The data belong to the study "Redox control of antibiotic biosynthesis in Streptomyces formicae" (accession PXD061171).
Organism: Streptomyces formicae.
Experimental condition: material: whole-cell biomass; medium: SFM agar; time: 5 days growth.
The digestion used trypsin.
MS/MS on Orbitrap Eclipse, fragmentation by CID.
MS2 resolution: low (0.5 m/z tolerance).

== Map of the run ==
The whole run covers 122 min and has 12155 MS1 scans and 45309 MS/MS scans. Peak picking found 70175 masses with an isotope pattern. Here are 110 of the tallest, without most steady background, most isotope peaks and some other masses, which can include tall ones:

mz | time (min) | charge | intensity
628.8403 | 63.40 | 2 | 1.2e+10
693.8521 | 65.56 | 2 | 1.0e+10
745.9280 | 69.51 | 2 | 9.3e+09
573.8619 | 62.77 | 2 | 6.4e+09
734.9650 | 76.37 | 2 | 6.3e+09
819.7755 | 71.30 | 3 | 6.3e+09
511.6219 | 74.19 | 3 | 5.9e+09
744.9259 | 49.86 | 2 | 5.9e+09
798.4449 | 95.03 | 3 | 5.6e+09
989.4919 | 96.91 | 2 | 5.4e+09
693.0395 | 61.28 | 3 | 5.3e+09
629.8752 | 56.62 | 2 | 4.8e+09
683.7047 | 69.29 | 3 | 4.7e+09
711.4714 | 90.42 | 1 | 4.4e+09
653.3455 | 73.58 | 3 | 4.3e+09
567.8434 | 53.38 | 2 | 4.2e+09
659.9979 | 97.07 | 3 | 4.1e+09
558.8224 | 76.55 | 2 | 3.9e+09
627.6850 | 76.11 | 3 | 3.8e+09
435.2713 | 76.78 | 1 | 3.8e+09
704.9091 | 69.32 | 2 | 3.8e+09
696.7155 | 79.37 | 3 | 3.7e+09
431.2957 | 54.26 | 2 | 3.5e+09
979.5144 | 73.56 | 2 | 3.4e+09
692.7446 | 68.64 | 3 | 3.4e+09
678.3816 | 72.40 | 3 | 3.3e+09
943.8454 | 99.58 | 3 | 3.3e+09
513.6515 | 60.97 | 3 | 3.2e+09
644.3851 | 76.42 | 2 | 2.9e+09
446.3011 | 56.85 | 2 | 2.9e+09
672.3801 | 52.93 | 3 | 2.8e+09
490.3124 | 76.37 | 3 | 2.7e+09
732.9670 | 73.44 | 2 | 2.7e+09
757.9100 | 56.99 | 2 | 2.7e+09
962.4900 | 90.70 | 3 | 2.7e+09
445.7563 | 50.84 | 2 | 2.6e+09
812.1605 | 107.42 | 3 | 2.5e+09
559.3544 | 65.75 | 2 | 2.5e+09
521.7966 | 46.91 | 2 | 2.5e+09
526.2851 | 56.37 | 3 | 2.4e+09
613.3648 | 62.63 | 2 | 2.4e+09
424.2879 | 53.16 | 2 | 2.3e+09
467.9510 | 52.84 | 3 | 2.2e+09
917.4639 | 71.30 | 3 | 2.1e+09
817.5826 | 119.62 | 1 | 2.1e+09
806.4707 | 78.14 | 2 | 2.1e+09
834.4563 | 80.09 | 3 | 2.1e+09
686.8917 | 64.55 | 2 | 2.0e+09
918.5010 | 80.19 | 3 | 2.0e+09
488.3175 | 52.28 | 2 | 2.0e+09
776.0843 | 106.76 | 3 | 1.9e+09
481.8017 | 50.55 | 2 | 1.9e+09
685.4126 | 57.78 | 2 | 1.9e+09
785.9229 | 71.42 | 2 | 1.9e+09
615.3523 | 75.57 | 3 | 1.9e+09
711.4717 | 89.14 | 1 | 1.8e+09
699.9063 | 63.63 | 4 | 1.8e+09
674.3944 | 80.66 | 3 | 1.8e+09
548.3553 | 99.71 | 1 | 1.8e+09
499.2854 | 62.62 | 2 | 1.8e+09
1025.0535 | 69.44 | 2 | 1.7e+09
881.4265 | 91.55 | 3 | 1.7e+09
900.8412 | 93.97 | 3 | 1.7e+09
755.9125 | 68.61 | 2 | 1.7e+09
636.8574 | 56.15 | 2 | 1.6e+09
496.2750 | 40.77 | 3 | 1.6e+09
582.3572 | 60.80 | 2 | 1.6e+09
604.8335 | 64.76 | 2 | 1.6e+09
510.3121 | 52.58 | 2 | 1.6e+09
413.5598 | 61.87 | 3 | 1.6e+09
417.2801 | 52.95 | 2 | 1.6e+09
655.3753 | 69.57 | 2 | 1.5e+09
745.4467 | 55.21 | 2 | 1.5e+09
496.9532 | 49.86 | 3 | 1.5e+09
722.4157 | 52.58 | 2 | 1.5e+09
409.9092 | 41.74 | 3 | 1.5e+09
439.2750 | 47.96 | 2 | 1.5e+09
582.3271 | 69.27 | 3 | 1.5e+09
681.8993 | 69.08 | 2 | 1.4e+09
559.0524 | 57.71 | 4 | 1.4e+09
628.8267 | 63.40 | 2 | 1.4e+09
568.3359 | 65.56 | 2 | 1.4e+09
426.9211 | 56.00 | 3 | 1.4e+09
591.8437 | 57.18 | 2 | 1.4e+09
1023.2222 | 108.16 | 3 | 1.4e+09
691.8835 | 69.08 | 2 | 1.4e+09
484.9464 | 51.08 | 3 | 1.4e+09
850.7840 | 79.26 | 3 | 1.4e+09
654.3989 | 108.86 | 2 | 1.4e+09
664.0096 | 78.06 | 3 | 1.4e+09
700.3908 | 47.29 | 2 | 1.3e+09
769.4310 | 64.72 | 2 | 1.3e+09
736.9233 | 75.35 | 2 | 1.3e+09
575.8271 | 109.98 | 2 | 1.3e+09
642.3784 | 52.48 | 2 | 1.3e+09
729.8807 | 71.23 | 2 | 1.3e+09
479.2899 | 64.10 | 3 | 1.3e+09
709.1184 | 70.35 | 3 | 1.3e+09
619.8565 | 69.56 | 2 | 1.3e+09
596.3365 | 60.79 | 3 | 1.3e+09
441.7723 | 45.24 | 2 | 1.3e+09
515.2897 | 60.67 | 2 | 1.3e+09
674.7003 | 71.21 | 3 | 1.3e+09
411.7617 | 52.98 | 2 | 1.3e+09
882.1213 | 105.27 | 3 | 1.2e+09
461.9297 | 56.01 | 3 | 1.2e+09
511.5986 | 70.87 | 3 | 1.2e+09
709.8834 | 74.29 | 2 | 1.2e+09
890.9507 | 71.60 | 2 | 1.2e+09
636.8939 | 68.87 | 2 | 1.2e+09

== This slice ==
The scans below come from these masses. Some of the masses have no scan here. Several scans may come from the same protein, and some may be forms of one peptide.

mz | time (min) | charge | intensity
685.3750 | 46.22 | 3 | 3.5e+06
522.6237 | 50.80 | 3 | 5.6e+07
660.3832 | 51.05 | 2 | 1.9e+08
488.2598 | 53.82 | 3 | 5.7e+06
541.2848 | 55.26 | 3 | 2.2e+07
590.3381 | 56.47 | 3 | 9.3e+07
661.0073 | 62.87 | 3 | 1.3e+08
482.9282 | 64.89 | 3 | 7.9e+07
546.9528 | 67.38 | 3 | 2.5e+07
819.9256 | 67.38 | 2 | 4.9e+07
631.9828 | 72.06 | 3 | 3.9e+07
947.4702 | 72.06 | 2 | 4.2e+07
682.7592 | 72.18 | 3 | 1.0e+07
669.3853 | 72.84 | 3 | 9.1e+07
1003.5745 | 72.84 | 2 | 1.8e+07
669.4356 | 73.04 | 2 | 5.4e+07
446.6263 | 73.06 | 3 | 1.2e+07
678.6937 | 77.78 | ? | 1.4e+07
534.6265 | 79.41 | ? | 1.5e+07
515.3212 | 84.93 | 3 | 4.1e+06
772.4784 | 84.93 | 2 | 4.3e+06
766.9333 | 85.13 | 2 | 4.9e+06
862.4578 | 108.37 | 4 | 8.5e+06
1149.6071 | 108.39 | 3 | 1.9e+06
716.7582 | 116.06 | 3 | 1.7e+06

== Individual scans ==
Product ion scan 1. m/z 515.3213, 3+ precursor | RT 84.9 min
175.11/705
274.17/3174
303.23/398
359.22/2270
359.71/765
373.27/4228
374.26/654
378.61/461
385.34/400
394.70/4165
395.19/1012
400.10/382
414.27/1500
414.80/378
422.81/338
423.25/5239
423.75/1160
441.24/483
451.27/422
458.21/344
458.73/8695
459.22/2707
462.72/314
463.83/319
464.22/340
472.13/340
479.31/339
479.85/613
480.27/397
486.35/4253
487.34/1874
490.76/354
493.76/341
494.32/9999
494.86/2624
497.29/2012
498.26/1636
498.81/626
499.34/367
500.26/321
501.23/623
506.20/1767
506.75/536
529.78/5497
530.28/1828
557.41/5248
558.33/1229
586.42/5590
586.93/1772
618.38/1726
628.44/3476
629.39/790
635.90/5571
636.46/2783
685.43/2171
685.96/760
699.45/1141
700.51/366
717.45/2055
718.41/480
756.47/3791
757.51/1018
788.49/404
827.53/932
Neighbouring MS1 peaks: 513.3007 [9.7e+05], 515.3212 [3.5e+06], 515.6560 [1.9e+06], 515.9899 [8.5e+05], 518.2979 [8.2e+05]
Putative peptide: [TMTpro]-ELAVAGAAALVVR
Match probability: 99%
Source protein: Putative DNA-binding protein (KY5_7737, A0A291QMU8)
Fragment matches: 175.11 y(1), 274.17 y(2), 359.22 b(4)++, 373.27 y(3), 374.26 y(3) iso1, 414.27 y(9)++ or b(6)-H2O++, 423.25 b(6)++, 458.73 b(7)++, 463.83 y(10)++, 486.35 y(4), 487.34 y(4) iso1, 494.32 b(8)++, 529.78 b(9)++, 557.41 y(5), 558.33 y(5) iso1, 586.42 b(10)++, 618.38 b(3), 628.44 y(6), 629.39 y(6) iso1, 635.90 b(11)++, 685.43 b(12)++, 699.45 y(7) or b(4)-H2O, 717.45 b(4), 718.41 b(4) iso1, 756.47 y(8), 757.51 y(8) iso1, 788.49 b(5), 827.53 y(9)

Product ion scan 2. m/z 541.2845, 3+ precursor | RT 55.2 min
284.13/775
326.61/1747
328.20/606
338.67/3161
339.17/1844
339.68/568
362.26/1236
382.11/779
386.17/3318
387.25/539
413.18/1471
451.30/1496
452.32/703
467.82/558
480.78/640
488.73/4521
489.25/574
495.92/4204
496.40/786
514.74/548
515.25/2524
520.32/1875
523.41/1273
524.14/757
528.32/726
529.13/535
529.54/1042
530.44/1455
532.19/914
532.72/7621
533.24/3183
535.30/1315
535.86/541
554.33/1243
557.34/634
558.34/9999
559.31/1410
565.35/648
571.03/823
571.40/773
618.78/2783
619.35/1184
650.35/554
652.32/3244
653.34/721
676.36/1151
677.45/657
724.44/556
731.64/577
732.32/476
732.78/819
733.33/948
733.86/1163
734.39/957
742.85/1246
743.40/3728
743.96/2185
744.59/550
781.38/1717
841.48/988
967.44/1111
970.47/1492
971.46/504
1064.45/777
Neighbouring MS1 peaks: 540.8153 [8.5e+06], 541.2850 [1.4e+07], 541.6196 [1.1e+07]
Putative peptide: [TMTpro]-GPVPWEHEPNR
Match probability: 99%
Source protein: DUF3151 domain-containing protein (KY5_4255, A0A291QCT4)
Fragment matches: 326.61 y(5)++, 362.26 b(1), 386.17 y(3), 387.25 y(3) iso1, 515.25 y(4), 530.44 a(3), 532.72 y(8)++, 535.30 precursor-H2O+++, 554.33 b(7)++, 558.34 b(3), 559.31 b(3) iso1, 618.78 b(8)++, 652.32 y(5), 653.34 y(5) iso1, 724.44 b(10)++, 781.38 y(6), 841.48 b(5), 967.44 y(7), 970.47 b(6), 971.46 b(6) iso1, 1064.45 y(8)

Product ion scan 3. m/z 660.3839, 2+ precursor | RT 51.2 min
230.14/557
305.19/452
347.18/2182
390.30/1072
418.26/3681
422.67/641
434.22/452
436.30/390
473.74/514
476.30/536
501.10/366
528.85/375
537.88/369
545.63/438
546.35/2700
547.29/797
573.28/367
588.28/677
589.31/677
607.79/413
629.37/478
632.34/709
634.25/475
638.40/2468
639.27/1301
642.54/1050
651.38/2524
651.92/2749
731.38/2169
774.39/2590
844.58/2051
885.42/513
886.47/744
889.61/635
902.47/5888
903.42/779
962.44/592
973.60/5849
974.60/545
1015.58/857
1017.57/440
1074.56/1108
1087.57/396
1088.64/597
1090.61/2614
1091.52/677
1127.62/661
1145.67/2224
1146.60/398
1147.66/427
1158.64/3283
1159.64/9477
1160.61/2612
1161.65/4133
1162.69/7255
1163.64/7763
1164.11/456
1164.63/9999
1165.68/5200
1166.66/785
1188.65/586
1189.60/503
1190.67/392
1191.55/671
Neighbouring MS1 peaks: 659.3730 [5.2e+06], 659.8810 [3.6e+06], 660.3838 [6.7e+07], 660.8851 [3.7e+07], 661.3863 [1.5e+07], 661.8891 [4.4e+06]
Putative peptide: [TMTpro]-LQGQIETAR
Match probability: 99%
Source protein: ATPase involved in DNA repair (KY5_1296, A0A291Q4B5)
Fragment matches: 347.18 y(3), 390.30 a(1), 418.26 b(1), 476.30 y(4), 546.35 b(2), 547.29 b(2) iso1, 651.38 precursor-H2O++, 731.38 b(4), 774.39 y(7), 844.58 b(5), 885.42 y(8)-NH3, 902.47 y(8), 903.42 y(8) iso1, 973.60 b(6), 974.60 b(6) iso1, 1074.56 b(7), 1127.62 b(8)-H2O, 1145.67 b(8), 1146.60 b(8) iso1

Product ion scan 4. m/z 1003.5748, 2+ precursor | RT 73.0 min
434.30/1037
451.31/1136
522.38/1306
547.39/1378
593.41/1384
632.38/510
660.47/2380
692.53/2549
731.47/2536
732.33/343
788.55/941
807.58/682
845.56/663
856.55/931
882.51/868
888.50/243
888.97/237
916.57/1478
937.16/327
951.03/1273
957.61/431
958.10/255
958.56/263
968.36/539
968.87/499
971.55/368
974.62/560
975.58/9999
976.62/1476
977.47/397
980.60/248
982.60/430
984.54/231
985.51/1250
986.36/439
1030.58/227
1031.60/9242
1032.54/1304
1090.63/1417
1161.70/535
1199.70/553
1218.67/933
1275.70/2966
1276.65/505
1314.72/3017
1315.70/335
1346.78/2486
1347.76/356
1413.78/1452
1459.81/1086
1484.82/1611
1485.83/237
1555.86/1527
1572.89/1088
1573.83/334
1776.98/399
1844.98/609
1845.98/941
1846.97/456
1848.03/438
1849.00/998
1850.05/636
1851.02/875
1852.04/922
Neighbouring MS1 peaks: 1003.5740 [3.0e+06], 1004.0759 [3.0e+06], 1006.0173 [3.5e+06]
Putative peptide: [TMTpro]-ELLAGGADPADVAAK[TMTpro]
Match probability: 99%
Source protein: DUF3151 domain-containing protein (KY5_4255, A0A291QCT4)
Fragment matches: 434.30 b(1), 451.31 y(1), 522.38 y(2), 547.39 b(2), 593.41 y(3), 632.38 a(3), 660.47 b(3), 692.53 y(4), 731.47 b(4), 732.33 b(4) iso1, 788.55 b(5), 807.58 y(5), 845.56 b(6), 888.50 a(7), 916.57 b(7), 957.61 y(7)-H2O, 975.58 y(7), 976.62 y(7) iso1, 1031.60 b(8), 1032.54 b(8) iso1, 1090.63 y(8), 1161.70 y(9), 1199.70 b(10), 1218.67 y(10), 1275.70 y(11), 1276.65 y(11) iso1, 1314.72 b(11), 1315.70 b(11) iso1, 1346.78 y(12), 1347.76 y(12) iso1, 1413.78 b(12), 1459.81 y(13), 1484.82 b(13), 1485.83 b(13) iso1, 1555.86 b(14), 1572.89 y(14), 1573.83 y(14) iso1

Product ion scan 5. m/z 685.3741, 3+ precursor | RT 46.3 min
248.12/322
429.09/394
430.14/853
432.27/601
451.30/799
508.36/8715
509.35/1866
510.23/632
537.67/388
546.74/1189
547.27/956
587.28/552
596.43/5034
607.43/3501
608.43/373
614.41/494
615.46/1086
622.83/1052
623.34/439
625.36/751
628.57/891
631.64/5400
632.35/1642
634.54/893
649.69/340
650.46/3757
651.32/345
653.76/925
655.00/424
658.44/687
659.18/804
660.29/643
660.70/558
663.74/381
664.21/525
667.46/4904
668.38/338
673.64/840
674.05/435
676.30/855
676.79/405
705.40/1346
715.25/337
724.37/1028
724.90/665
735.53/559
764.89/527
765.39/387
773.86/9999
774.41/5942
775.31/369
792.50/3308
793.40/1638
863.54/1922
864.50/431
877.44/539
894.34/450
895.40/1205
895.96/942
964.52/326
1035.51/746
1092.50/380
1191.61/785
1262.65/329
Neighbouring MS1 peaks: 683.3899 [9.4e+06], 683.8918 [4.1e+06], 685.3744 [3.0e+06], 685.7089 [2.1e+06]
Putative peptide: QQVVEAHAVGDLDALGK[TMTpro]
Match probability: 75%
Other contenders: other 25%
Source protein: ATPase involved in DNA repair (KY5_1296, A0A291Q4B5), if the peptide is right
Fragment matches: 432.27 b(8)++, 451.30 y(1), 508.36 y(2), 509.35 y(2) iso1, 546.74 y(8)++, 596.43 y(9)++, 615.46 b(12)-H2O++, 631.64 y(10)++, 773.86 b(15)++, 792.50 b(7), 793.40 b(7) iso1, 863.54 b(8), 864.50 b(8) iso1, 1035.51 y(7), 1092.50 y(8), 1191.61 y(9), 1262.65 y(10)

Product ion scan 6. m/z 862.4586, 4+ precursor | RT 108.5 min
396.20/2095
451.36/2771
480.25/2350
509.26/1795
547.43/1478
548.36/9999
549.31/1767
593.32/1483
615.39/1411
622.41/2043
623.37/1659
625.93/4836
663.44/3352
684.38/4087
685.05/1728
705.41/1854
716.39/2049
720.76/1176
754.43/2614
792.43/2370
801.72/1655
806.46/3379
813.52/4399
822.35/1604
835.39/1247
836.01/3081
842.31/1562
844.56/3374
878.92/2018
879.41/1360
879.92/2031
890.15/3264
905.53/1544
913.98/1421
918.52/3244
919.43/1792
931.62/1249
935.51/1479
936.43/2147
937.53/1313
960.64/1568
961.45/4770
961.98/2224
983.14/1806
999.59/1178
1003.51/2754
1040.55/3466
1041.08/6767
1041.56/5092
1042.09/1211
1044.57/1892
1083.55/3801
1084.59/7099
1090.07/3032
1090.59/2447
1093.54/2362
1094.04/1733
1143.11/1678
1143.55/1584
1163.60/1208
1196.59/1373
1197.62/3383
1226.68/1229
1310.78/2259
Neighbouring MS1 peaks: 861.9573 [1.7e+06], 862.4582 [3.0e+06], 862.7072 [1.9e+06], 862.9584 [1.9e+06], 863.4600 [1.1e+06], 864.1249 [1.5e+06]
Putative peptide: [TMTpro]-TDALTLDSFVDEGGTLFVVGEAIEDPK[TMTpro]
Match probability: 99%
Source protein: TraD/TraG TraM recognition site domain-containing protein (KY5_3841, A0A291QAX2)
Fragment matches: 451.36 y(1), 548.36 y(2), 549.31 y(2) iso1, 663.44 y(3), 705.41 b(4), 754.43 y(11)++, 792.43 y(4), 806.46 b(5), 835.39 b(13)++, 890.15 y(14)++, 905.53 y(5), 913.98 b(15)++, 918.52 y(15)++, 961.45 b(16)-H2O++, 983.14 y(16)++, 1040.55 y(17)++, 1084.59 b(18)-H2O++, 1090.07 y(18)++, 1093.54 b(18)++, 1143.11 b(19)++, 1163.60 y(19)++

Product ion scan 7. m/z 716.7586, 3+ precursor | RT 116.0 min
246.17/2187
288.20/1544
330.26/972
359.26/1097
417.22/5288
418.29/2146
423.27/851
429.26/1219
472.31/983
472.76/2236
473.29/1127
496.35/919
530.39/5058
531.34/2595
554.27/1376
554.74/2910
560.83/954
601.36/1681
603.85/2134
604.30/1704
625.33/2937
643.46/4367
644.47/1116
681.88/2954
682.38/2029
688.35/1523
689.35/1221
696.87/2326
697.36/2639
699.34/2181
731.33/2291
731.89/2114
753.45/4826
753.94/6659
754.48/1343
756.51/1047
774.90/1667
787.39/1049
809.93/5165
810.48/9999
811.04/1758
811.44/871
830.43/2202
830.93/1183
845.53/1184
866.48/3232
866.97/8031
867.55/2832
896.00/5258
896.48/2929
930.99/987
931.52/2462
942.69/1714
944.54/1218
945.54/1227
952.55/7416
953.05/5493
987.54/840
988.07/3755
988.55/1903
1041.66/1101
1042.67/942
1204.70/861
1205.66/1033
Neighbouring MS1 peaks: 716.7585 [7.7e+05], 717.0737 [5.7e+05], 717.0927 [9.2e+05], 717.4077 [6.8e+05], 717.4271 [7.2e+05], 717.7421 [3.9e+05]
Putative peptide: [TMTpro]-VAAIADVYVDALLLELR
Match probability: 99%
Source protein: Putative DNA-binding protein (KY5_7737, A0A291QMU8)
Fragment matches: 288.20 y(2), 417.22 y(3), 530.39 y(4), 554.74 b(8)++, 603.85 b(9)++, 643.46 y(5), 644.47 y(5) iso1, 696.87 b(11)++, 753.45 b(12)++, 756.51 y(6), 809.93 b(13)++, 845.53 b(6), 866.97 b(14)++, 931.52 b(15)++, 942.69 y(8), 944.54 b(7), 988.07 b(16)++, 1041.66 y(9), 1204.70 y(10)

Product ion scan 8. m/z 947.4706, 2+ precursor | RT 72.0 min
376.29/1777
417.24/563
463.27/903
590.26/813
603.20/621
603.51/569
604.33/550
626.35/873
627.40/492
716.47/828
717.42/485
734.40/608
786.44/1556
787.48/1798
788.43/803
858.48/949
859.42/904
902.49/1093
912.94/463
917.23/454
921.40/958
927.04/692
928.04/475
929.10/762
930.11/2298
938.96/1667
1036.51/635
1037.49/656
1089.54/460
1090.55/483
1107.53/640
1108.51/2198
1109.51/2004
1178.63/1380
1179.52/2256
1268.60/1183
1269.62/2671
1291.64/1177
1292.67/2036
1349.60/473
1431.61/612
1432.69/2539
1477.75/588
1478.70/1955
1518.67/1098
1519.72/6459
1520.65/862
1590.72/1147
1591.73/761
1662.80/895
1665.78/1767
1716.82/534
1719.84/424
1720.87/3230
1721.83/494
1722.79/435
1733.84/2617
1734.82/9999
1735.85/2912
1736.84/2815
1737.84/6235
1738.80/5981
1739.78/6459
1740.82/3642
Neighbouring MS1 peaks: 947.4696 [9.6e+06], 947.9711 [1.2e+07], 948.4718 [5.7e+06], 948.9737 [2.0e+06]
Putative peptide: [TMTpro]-ASYC[Carbamidomethyl]YSAALGEIER
Match probability: 99%
Source protein: Uncharacterized protein (KY5_3446, A0A291QAI6)
Fragment matches: 376.29 b(1), 417.24 y(3), 463.27 b(2), 603.51 y(5), 626.35 b(3), 716.47 y(6), 717.42 y(6) iso1, 786.44 b(4), 787.48 y(7), 788.43 y(7) iso1, 858.48 y(8), 921.40 a(5), 1036.51 b(6), 1089.54 b(7)-H2O, 1107.53 b(7), 1108.51 y(10), 1178.63 b(8), 1268.60 y(11), 1291.64 b(9), 1431.61 y(12), 1477.75 b(11), 1518.67 y(13), 1590.72 b(12), 1591.73 b(12) iso1, 1719.84 b(13)

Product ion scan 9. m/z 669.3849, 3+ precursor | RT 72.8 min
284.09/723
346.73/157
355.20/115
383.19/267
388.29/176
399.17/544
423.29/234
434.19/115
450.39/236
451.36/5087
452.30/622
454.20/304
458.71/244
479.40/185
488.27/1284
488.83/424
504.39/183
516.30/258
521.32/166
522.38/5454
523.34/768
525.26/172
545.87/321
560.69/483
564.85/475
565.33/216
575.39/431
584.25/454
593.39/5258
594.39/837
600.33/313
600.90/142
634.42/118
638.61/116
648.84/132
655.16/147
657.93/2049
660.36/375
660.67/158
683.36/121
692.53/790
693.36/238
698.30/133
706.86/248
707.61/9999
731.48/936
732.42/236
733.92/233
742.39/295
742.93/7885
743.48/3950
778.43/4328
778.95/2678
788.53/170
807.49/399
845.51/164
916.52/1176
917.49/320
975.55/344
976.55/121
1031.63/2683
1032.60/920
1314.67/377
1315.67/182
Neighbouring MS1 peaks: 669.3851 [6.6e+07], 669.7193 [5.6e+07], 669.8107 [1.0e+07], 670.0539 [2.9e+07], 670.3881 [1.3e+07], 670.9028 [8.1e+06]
The same neutral mass as scan 4, in a different charge state and at about the same time. The peaks in common include that scan's b(8), b(11), y(1), y(2), y(3), y(4), y(5) and y(7).
Putative peptide: [TMTpro]-ELLAGGADPADVAAK[TMTpro]
Match probability: 99%
Source protein: DUF3151 domain-containing protein (KY5_4255, A0A291QCT4)
Fragment matches: 451.36 y(1), 452.30 y(1) iso1, 458.71 b(7)++, 488.27 y(7)++, 516.30 b(8)++, 522.38 y(2), 523.34 y(2) iso1, 545.87 y(8)++, 564.85 b(9)++, 575.39 y(3)-H2O, 593.39 y(3), 594.39 y(3) iso1, 600.33 b(10)++, 657.93 b(11)++, 660.36 b(3), 692.53 y(4), 693.36 y(4) iso1, 707.61 b(12)++, 731.48 b(4), 732.42 b(4) iso1, 733.92 b(13)-H2O++, 742.93 b(13)++, 778.43 b(14)++, 788.53 b(5), 807.49 y(5), 845.51 b(6), 916.52 b(7), 917.49 b(7) iso1, 975.55 y(7), 976.55 y(7) iso1, 1031.63 b(8), 1032.60 b(8) iso1, 1314.67 b(11), 1315.67 b(11) iso1

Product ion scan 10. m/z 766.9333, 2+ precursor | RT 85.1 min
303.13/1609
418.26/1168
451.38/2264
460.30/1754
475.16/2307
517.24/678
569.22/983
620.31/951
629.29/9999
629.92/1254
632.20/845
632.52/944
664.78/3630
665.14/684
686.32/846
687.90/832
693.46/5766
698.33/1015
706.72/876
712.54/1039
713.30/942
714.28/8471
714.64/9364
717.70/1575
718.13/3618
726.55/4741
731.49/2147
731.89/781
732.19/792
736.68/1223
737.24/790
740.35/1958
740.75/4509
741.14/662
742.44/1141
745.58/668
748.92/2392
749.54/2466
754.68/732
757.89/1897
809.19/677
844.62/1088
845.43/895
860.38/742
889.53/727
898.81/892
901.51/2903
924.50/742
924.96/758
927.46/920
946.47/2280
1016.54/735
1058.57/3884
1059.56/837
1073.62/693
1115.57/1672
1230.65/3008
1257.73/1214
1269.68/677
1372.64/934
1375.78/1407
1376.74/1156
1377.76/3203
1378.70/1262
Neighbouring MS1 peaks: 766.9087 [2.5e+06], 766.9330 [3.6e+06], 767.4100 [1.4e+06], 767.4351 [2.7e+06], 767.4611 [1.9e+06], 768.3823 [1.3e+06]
Putative peptide: [TMTpro]-LVDVLVDGDGAR
Match probability: 99%
Source protein: enoyl-CoA hydratase (KY5_5065, A0A291QF48)
Fragment matches: 303.13 y(3), 418.26 b(1) or y(4), 451.38 y(9)++, 475.16 y(5), 517.24 b(2), 632.20 b(3), 731.49 b(4), 757.89 precursor-H2O++, 844.62 b(5), 901.51 y(9), 1016.54 y(10), 1058.57 b(7), 1059.56 b(7) iso1, 1115.57 y(11), 1230.65 b(9), 1269.68 b(10)-H2O

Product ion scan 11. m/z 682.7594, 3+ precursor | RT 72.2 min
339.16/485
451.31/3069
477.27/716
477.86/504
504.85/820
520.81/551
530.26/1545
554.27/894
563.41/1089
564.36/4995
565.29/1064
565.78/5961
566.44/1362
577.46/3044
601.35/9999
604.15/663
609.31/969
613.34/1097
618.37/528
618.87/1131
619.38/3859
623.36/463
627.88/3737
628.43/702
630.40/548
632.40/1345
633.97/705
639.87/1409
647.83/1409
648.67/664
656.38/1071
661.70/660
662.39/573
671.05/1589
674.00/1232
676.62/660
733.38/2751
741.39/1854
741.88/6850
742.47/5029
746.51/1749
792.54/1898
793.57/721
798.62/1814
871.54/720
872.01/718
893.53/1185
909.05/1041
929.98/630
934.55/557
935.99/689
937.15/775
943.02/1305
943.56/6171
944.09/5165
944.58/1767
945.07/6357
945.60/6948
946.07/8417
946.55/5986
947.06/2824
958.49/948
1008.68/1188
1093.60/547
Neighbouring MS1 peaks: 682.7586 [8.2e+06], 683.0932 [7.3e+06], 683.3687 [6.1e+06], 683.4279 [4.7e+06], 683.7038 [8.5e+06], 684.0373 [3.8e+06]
Putative peptide: [TMTpro]-SK[TMTpro]ESLTLDLK[TMTpro]
Match probability: 99%
Source protein: L-carnitine dehydratase/bile acid-inducible protein F (KY5_1012, A0A291Q2P2)
Fragment matches: 451.31 y(1), 477.27 b(3)++, 520.81 b(4)++, 564.36 y(2), 565.29 y(2) iso1, 577.46 b(5)++, 618.87 b(6)-H2O++, 627.88 b(6)++, 662.39 y(3)-NH3, 741.88 b(8)++, 792.54 y(4), 793.57 y(4) iso1, 798.62 b(9)++, 893.53 y(5), 1093.60 y(7)

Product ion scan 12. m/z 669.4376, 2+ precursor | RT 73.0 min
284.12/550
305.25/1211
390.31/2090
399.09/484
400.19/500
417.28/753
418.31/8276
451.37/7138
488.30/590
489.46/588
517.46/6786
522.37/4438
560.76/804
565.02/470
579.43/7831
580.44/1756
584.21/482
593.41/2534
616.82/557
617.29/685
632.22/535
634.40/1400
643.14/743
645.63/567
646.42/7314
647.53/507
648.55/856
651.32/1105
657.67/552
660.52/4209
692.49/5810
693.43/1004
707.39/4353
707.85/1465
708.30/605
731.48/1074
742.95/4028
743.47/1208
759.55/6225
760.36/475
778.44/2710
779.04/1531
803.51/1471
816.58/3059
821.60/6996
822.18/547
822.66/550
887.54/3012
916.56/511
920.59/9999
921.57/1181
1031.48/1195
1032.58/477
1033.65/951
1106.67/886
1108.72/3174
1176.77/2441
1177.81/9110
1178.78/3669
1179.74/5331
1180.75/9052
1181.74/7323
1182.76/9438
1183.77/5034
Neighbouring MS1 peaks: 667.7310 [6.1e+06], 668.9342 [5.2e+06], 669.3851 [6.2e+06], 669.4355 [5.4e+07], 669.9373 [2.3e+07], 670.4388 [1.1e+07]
Putative peptide: [TMTpro]-LVELGAK[TMTpro]
Match probability: 99%
Source protein: UDP-N-acetylglucosamine 1-carboxyvinyltransferase (murA, A0A291Q9L6)
Fragment matches: 390.31 a(1), 418.31 b(1), 451.37 y(1), 517.46 b(2), 522.37 y(2), 579.43 y(3), 580.44 y(3) iso1, 646.42 b(3), 647.53 b(3) iso1, 660.52 precursor-H2O++, 692.49 y(4), 693.43 y(4) iso1, 731.48 a(4), 759.55 b(4), 760.36 b(4) iso1, 803.51 y(5)-H2O, 816.58 b(5), 821.60 y(5), 887.54 b(6), 920.59 y(6), 921.57 y(6) iso1

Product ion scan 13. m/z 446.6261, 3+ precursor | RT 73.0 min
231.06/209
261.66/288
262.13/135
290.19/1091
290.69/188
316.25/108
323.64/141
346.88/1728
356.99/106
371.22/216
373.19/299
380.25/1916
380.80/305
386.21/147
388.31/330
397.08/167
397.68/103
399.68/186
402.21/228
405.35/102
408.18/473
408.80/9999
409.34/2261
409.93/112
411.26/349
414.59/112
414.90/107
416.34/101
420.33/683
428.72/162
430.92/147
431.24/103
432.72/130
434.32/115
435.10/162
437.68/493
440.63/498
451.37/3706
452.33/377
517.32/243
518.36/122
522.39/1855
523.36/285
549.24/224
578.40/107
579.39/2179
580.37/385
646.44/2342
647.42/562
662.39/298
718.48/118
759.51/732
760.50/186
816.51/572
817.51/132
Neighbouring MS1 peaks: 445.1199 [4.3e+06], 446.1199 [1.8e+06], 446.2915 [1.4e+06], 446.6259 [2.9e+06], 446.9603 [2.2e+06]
Same neutral mass as scan 12, at another charge and at about the same time. The peaks in common include scan 12's b(2), b(3), b(4), b(5), y(1), y(2) and y(3).
Putative peptide: [TMTpro]-LVELGAK[TMTpro]
Match probability: 99%
Source protein: UDP-N-acetylglucosamine 1-carboxyvinyltransferase (murA, A0A291Q9L6)
Fragment matches: 261.66 y(2)++, 290.19 y(3)++, 346.88 y(4)++, 371.22 b(4)-H2O++, 380.25 b(4)++, 408.80 b(5)++, 411.26 y(5)++, 451.37 y(1), 452.33 y(1) iso1, 517.32 b(2), 522.39 y(2), 523.36 y(2) iso1, 579.39 y(3), 580.37 y(3) iso1, 646.44 b(3), 647.42 b(3) iso1, 759.51 b(4), 760.50 b(4) iso1, 816.51 b(5), 817.51 b(5) iso1

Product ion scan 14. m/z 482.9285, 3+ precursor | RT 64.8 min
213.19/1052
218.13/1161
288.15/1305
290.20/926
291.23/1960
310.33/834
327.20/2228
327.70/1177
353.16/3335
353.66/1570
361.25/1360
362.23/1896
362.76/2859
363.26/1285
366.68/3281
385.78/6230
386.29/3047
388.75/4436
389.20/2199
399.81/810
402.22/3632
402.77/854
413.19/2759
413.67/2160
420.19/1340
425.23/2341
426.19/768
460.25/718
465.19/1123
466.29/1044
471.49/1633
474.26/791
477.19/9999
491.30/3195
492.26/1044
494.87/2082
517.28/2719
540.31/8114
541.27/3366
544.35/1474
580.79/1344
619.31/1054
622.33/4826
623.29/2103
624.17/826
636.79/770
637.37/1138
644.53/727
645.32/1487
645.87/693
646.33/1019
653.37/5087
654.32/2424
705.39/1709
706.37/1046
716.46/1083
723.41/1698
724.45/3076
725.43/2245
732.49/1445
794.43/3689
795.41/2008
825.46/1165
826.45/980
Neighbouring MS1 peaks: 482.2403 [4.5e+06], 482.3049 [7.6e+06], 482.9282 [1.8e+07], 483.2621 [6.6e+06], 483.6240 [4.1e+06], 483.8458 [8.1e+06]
Putative peptide: [TMTpro]-DAMTAIDHLR
Match probability: 99%
Source protein: ATPase involved in DNA repair (KY5_1296, A0A291Q4B5)
Fragment matches: 288.15 y(2), 327.20 y(5)++, 362.76 y(6)++, 388.75 b(5)-H2O++, 413.19 y(7)++, 420.19 b(1), 425.23 y(3), 426.19 y(3) iso1, 474.26 b(2)-NH3, 477.19 precursor-H2O+++, 491.30 b(2), 492.26 b(2) iso1, 540.31 y(4), 541.27 y(4) iso1, 622.33 b(3), 623.29 b(3) iso1, 636.79 b(9)++, 653.37 y(5), 654.32 y(5) iso1, 705.39 b(4)-H2O, 723.41 b(4), 724.45 y(6), 794.43 b(5), 795.41 b(5) iso1, 825.46 y(7)

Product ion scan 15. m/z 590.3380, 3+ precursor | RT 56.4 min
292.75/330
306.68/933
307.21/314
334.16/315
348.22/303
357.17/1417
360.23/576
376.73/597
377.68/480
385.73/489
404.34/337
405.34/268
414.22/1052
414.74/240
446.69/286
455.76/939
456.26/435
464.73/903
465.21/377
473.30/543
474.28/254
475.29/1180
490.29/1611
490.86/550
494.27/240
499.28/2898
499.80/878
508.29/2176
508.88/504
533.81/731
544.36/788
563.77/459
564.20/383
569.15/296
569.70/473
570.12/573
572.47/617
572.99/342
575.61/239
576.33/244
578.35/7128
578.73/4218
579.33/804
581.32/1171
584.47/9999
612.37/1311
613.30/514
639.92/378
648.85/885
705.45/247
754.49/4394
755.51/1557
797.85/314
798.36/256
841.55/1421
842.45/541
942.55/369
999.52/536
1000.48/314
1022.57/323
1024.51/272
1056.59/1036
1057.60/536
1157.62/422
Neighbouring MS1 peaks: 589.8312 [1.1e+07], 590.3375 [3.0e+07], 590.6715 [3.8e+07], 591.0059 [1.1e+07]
Putative peptide: [TMTpro]-VAHTGGTSPLALANR
Match probability: 99%
Source protein: Phenylalanine--tRNA ligase alpha subunit (pheS, A0A291Q3S0)
Fragment matches: 306.68 b(3)++, 357.17 b(4)++, 360.23 y(3), 385.73 b(5)++, 404.34 b(1), 414.22 b(6)++, 455.76 b(7)-H2O++, 464.73 b(7)++, 473.30 y(4), 475.29 b(2), 499.28 b(8)-H2O++, 508.29 b(8)++, 544.36 y(5), 612.37 b(3), 648.85 b(11)++, 705.45 b(12)++, 754.49 y(7), 755.51 y(7) iso1, 841.55 y(8), 842.45 y(8) iso1, 942.55 y(9), 999.52 y(10), 1000.48 y(10) iso1, 1056.59 y(11), 1057.60 y(11) iso1, 1157.62 y(12)

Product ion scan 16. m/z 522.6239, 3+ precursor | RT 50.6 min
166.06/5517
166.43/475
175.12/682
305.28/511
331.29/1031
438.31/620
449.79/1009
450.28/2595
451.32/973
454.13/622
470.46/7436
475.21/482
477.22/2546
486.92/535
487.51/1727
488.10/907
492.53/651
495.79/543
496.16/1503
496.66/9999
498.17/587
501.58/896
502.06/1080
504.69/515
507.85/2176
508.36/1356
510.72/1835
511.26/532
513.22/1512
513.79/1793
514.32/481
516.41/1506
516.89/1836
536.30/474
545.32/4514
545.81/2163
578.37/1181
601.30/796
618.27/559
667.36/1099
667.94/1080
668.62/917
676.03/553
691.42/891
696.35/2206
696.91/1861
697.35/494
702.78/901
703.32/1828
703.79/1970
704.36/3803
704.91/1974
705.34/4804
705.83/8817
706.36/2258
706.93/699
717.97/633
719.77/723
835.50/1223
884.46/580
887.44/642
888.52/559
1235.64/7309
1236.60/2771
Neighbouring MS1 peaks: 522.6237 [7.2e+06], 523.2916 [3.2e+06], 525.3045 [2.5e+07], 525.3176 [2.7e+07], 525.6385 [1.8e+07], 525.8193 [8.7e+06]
Putative peptide: [TMTpro]-GDTLSGIATDRR
Match probability: 99%
Source protein: Putative secreted protein (KY5_7364, A0A291QLE7)
Fragment matches: 166.06 y(2)++, 175.12 y(1), 331.29 y(2), 438.31 y(8)++, 477.22 b(2), 501.58 b(8)-H2O++, 510.72 b(8)++, 516.89 precursor-H2O+++, 536.30 y(10)-H2O++, 545.32 y(10)++, 578.37 b(3), 601.30 y(5)-NH3, 691.42 b(4), 696.35 b(11)++, 835.50 b(6), 1235.64 b(10), 1236.60 b(10) iso1

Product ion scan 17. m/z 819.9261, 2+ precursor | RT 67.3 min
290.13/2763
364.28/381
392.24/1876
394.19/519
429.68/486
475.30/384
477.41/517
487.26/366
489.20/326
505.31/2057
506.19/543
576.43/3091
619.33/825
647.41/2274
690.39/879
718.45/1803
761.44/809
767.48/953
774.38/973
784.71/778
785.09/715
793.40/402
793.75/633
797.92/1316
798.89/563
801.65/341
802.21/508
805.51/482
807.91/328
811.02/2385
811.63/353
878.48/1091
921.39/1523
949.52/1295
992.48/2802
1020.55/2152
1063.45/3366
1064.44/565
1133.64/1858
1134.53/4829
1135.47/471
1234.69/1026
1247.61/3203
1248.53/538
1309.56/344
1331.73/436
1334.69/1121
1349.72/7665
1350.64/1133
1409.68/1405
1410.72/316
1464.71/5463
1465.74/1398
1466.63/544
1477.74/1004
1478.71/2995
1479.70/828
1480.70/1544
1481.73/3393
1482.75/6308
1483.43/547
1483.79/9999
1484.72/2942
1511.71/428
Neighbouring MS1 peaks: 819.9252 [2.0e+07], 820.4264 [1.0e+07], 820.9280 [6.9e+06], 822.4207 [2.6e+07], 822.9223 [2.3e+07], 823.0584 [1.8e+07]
Putative peptide: [TMTpro]-SIAAAC[Carbamidomethyl]AALTDDR
Match probability: 99%
Source protein: enoyl-CoA hydratase (KY5_5065, A0A291QF48)
Fragment matches: 290.13 y(2), 364.28 a(1), 392.24 b(1), 477.41 a(2), 487.26 b(2)-H2O, 489.20 y(4)-NH3, 505.31 b(2), 506.19 y(4), 576.43 b(3), 619.33 y(5), 647.41 b(4), 690.39 y(6), 718.45 b(5), 761.44 y(7), 811.02 precursor-H2O++, 878.48 b(6), 921.39 y(8), 949.52 b(7), 992.48 y(9), 1020.55 b(8), 1063.45 y(10), 1064.44 y(10) iso1, 1133.64 b(9), 1134.53 y(11), 1135.47 y(11) iso1, 1234.69 b(10), 1247.61 y(12), 1248.53 y(12) iso1, 1331.73 b(11)-H2O, 1349.72 b(11), 1350.64 b(11) iso1, 1464.71 b(12), 1465.74 b(12) iso1

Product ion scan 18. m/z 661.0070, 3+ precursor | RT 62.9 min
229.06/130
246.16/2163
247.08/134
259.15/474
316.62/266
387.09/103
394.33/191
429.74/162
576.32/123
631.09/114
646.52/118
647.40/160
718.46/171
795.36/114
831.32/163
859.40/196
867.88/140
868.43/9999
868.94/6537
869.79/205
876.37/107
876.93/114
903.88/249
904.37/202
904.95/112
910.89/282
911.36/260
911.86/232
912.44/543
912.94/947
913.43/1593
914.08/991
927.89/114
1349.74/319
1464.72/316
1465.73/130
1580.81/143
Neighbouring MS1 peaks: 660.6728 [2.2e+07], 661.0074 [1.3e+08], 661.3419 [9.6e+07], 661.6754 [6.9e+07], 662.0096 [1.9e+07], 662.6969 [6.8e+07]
Relative to scan 17, this peptide measures about 342.16 Da heavier. Shared peaks include scan 17's b(4), b(5), b(11) and b(12).
Putative peptide: [TMTpro]-SIAAAC[Carbamidomethyl]AALTDDRDAR
Match probability: 99%
Source protein: enoyl-CoA hydratase (KY5_5065, A0A291QF48)
Fragment matches: 246.16 y(2), 259.15 y(4)++, 316.62 y(5)++, 647.40 b(4), 718.46 b(5), 868.43 b(14)++, 903.88 b(15)++, 1349.74 b(11), 1464.72 b(12), 1465.73 b(12) iso1

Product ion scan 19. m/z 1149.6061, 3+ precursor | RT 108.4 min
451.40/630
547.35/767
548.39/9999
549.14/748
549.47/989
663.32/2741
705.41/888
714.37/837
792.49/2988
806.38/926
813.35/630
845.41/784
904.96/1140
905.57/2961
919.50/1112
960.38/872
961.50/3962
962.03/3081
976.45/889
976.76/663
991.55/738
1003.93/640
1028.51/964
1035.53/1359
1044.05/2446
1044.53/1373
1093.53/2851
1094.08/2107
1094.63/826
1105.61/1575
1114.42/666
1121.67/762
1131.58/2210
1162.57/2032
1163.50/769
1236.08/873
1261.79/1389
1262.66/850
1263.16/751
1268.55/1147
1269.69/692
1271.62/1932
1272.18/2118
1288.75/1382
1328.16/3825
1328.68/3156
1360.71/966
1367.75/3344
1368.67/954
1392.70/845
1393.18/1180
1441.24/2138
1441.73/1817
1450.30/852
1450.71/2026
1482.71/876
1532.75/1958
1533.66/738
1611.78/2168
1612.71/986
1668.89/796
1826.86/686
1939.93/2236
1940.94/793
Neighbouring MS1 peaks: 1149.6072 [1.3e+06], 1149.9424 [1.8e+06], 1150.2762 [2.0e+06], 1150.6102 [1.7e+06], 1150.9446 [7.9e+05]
Same neutral mass as scan 6, at another charge and at about the same time. Recurring here: scan 6's b(4), b(5), b(18)++, y(1), y(2), y(3), y(4) and y(5).
Putative peptide: [TMTpro]-TDALTLDSFVDEGGTLFVVGEAIEDPK[TMTpro]
Match probability: 99%
Source protein: TraD/TraG TraM recognition site domain-containing protein (KY5_3841, A0A291QAX2)
Fragment matches: 451.40 y(1), 548.39 y(2), 663.32 y(3), 705.41 b(4), 792.49 y(4), 806.38 b(5), 904.96 b(15)-H2O++, 905.57 y(5), 919.50 b(6), 961.50 b(16)-H2O++, 976.45 y(6), 1044.05 b(17)++, 1093.53 b(18)++, 1105.61 y(7), 1121.67 b(8), 1162.57 y(8), 1163.50 y(8) iso1, 1236.08 b(21)++, 1261.79 y(9), 1262.66 y(9) iso1, 1268.55 b(9), 1269.69 b(9) iso1, 1271.62 b(22)++, 1328.16 b(23)++, 1360.71 y(10), 1367.75 b(10), 1368.67 b(10) iso1, 1393.18 b(24)++, 1441.24 b(25)-H2O++, 1450.71 b(25)++, 1482.71 b(11), 1611.78 b(12), 1612.71 b(12) iso1, 1668.89 b(13), 1826.86 b(15), 1939.93 b(16), 1940.94 b(16) iso1

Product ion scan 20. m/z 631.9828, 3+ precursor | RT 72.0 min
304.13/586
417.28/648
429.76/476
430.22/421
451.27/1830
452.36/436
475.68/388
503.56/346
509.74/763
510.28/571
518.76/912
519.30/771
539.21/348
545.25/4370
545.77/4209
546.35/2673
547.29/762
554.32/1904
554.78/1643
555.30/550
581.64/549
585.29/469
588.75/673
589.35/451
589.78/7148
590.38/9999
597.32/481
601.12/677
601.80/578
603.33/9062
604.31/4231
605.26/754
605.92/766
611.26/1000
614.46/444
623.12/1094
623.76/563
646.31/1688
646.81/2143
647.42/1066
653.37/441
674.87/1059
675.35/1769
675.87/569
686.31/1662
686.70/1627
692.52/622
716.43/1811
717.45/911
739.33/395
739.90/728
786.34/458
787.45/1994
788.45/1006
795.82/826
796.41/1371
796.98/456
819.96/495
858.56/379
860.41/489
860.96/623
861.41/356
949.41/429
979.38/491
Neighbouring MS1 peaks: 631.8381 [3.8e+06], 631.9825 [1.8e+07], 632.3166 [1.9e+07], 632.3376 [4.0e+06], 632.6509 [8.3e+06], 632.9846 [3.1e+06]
The same neutral mass as scan 8, at another charge and at about the same time. Recurring here: that scan's b(4), y(3), y(5), y(6), y(7) and y(8).
Putative peptide: [TMTpro]-ASYC[Carbamidomethyl]YSAALGEIER
Match probability: 99%
Source protein: Uncharacterized protein (KY5_3446, A0A291QAI6)
Fragment matches: 304.13 y(2), 417.28 y(3), 429.76 y(8)++, 545.25 b(7)-H2O++, 554.32 b(7)++, 585.29 y(5)-H2O, 589.78 b(8)++, 603.33 y(5), 604.31 y(5) iso1, 646.81 b(9)++, 674.87 b(10)++, 716.43 y(6), 717.45 y(6) iso1, 786.34 b(4), 787.45 y(7), 788.45 y(7) iso1, 795.82 b(12)++, 858.56 y(8), 949.41 b(5)

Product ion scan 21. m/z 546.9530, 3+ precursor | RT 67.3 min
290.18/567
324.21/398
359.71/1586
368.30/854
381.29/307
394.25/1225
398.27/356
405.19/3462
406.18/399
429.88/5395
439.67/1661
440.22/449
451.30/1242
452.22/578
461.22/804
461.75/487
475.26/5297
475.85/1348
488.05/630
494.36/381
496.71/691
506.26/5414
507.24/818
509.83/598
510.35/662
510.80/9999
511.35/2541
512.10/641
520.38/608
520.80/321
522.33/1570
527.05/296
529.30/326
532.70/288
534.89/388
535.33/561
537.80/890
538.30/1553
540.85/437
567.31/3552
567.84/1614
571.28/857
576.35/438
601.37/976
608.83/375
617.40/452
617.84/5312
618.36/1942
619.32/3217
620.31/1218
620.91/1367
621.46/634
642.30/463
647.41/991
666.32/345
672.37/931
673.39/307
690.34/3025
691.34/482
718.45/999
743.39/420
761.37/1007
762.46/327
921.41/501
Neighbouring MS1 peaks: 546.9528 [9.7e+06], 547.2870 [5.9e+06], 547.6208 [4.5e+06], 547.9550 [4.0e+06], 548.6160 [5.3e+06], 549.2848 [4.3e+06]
Same neutral mass as scan 17, at another charge and at about the same time. Shared peaks include that scan's b(4), b(5), y(2), y(4), y(5), y(6), y(7) and y(8).
Putative peptide: [TMTpro]-SIAAAC[Carbamidomethyl]AALTDDR
Match probability: 99%
Source protein: enoyl-CoA hydratase (KY5_5065, A0A291QF48)
Fragment matches: 290.18 y(2), 359.71 b(5)++, 381.29 y(7)++, 405.19 y(3), 406.18 y(3) iso1, 439.67 b(6)++, 461.22 y(8)++, 475.26 b(7)++, 496.71 y(9)++, 506.26 y(4), 507.24 y(4) iso1, 510.80 b(8)++, 567.31 b(9)++, 576.35 b(3), 601.37 y(5)-H2O, 617.84 b(10)++, 619.32 y(5), 620.31 y(5) iso1, 647.41 b(4), 672.37 y(6)-H2O, 673.39 y(6)-H2O iso1, 690.34 y(6), 691.34 y(6) iso1, 718.45 b(5), 743.39 y(7)-H2O, 761.37 y(7), 762.46 y(7) iso1, 921.41 y(8)

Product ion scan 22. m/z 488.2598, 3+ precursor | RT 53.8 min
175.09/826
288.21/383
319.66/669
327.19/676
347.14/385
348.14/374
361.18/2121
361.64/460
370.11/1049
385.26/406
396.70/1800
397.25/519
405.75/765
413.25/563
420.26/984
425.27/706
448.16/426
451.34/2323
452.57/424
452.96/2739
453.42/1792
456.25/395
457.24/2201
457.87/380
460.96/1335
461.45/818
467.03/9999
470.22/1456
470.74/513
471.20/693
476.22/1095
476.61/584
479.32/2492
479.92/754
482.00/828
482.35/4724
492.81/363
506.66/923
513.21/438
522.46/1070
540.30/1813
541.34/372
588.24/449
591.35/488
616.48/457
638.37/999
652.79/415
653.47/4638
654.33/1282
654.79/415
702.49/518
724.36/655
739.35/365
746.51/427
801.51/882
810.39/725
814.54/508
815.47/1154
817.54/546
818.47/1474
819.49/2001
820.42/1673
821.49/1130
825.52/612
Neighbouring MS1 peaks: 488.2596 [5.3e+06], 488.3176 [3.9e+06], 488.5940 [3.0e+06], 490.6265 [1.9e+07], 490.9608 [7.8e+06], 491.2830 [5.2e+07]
Against scan 14, the neutral mass is about 15.99 Da heavier. The peaks in common include that scan's y(2), y(3), y(4), y(5), y(5)++, y(6), y(7) and y(7)++. Moved by the same mass: that scan's b(3) to 638.37, b(4) to 739.35, b(5) to 810.39.
Putative peptide: [TMTpro]-DAM[Oxidation]TAIDHLR
Match probability: 99%
Source protein: ATPase involved in DNA repair (KY5_1296, A0A291Q4B5)
Fragment matches: 175.09 y(1), 288.21 y(2), 327.19 y(5)++, 396.70 b(5)-H2O++, 405.75 b(5)++, 413.25 y(7)++, 420.26 b(1), 425.27 y(3), 453.42 b(6)-H2O++, 482.35 precursor-H2O+++, 522.46 y(9)++, 540.30 y(4), 541.34 y(4) iso1, 638.37 b(3), 653.47 y(5), 654.33 y(5) iso1, 724.36 y(6), 739.35 b(4), 810.39 b(5), 825.52 y(7)

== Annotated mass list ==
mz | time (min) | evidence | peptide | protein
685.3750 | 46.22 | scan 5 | QQVVEAHAVGDLDALGK[TMTpro] (uncertain) | ATPase involved in DNA repair (A0A291Q4B5), if the peptide is right
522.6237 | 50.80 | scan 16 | [TMTpro]-GDTLSGIATDRR | Putative secreted protein (A0A291QLE7)
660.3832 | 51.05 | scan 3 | [TMTpro]-LQGQIETAR | ATPase involved in DNA repair (A0A291Q4B5)
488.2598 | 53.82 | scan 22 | [TMTpro]-DAM[Oxidation]TAIDHLR | ATPase involved in DNA repair (A0A291Q4B5)
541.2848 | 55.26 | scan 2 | [TMTpro]-GPVPWEHEPNR | DUF3151 domain-containing protein (A0A291QCT4)
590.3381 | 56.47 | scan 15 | [TMTpro]-VAHTGGTSPLALANR | pheS
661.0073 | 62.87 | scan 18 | [TMTpro]-SIAAAC[Carbamidomethyl]AALTDDRDAR | enoyl-CoA hydratase (A0A291QF48)
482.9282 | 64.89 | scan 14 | [TMTpro]-DAMTAIDHLR | ATPase involved in DNA repair (A0A291Q4B5)
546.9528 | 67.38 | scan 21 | [TMTpro]-SIAAAC[Carbamidomethyl]AALTDDR | enoyl-CoA hydratase (A0A291QF48)
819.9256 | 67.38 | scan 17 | [TMTpro]-SIAAAC[Carbamidomethyl]AALTDDR | enoyl-CoA hydratase (A0A291QF48)
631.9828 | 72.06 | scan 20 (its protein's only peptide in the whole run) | [TMTpro]-ASYC[Carbamidomethyl]YSAALGEIER | Uncharacterized protein (A0A291QAI6) (rests on one peptide)
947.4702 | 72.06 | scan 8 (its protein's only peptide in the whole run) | [TMTpro]-ASYC[Carbamidomethyl]YSAALGEIER | Uncharacterized protein (A0A291QAI6) (rests on one peptide)
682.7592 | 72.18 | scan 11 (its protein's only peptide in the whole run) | [TMTpro]-SK[TMTpro]ESLTLDLK[TMTpro] | L-carnitine dehydratase/bile acid-inducible protein F (A0A291Q2P2) (rests on one peptide)
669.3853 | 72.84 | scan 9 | [TMTpro]-ELLAGGADPADVAAK[TMTpro] | DUF3151 domain-containing protein (A0A291QCT4)
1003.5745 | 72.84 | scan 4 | [TMTpro]-ELLAGGADPADVAAK[TMTpro] | DUF3151 domain-containing protein (A0A291QCT4)
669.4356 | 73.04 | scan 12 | [TMTpro]-LVELGAK[TMTpro] | murA
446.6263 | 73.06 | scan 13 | [TMTpro]-LVELGAK[TMTpro] | murA
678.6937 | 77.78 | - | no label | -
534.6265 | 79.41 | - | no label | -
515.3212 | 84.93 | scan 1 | [TMTpro]-ELAVAGAAALVVR | Putative DNA-binding protein (A0A291QMU8)
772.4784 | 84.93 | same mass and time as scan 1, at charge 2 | [TMTpro]-ELAVAGAAALVVR | Putative DNA-binding protein (A0A291QMU8)
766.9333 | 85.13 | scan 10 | [TMTpro]-LVDVLVDGDGAR | enoyl-CoA hydratase (A0A291QF48)
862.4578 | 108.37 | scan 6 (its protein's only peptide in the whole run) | [TMTpro]-TDALTLDSFVDEGGTLFVVGEAIEDPK[TMTpro] | TraD/TraG TraM recognition site domain-containing protein (A0A291QAX2) (rests on one peptide)
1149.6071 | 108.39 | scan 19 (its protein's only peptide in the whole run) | [TMTpro]-TDALTLDSFVDEGGTLFVVGEAIEDPK[TMTpro] | TraD/TraG TraM recognition site domain-containing protein (A0A291QAX2) (rests on one peptide)
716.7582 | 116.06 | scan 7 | [TMTpro]-VAAIADVYVDALLLELR | Putative DNA-binding protein (A0A291QMU8)

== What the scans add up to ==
- Scans 1 and 7: 2 peptides of Putative DNA-binding protein (KY5_7737, A0A291QMU8). These scans cover residues 71-83 and 437-453 of its 561 residues.
- Scans 2, 4 and 9: 2 peptides of DUF3151 domain-containing protein (KY5_4255, A0A291QCT4). These scans cover residues 24-38 and 86-96 of its 137 residues.
- Scans 3, 14 and 22: 2 peptides of ATPase involved in DNA repair (KY5_1296, A0A291Q4B5). These scans cover residues 69-78 and 368-376 of its 410 residues. Scan 5 may belong here too.
- Scans 10, 17, 18 and 21: 3 peptides of enoyl-CoA hydratase (KY5_5065, A0A291QF48). These scans cover residues 40-55 and 183-194 of its 265 residues.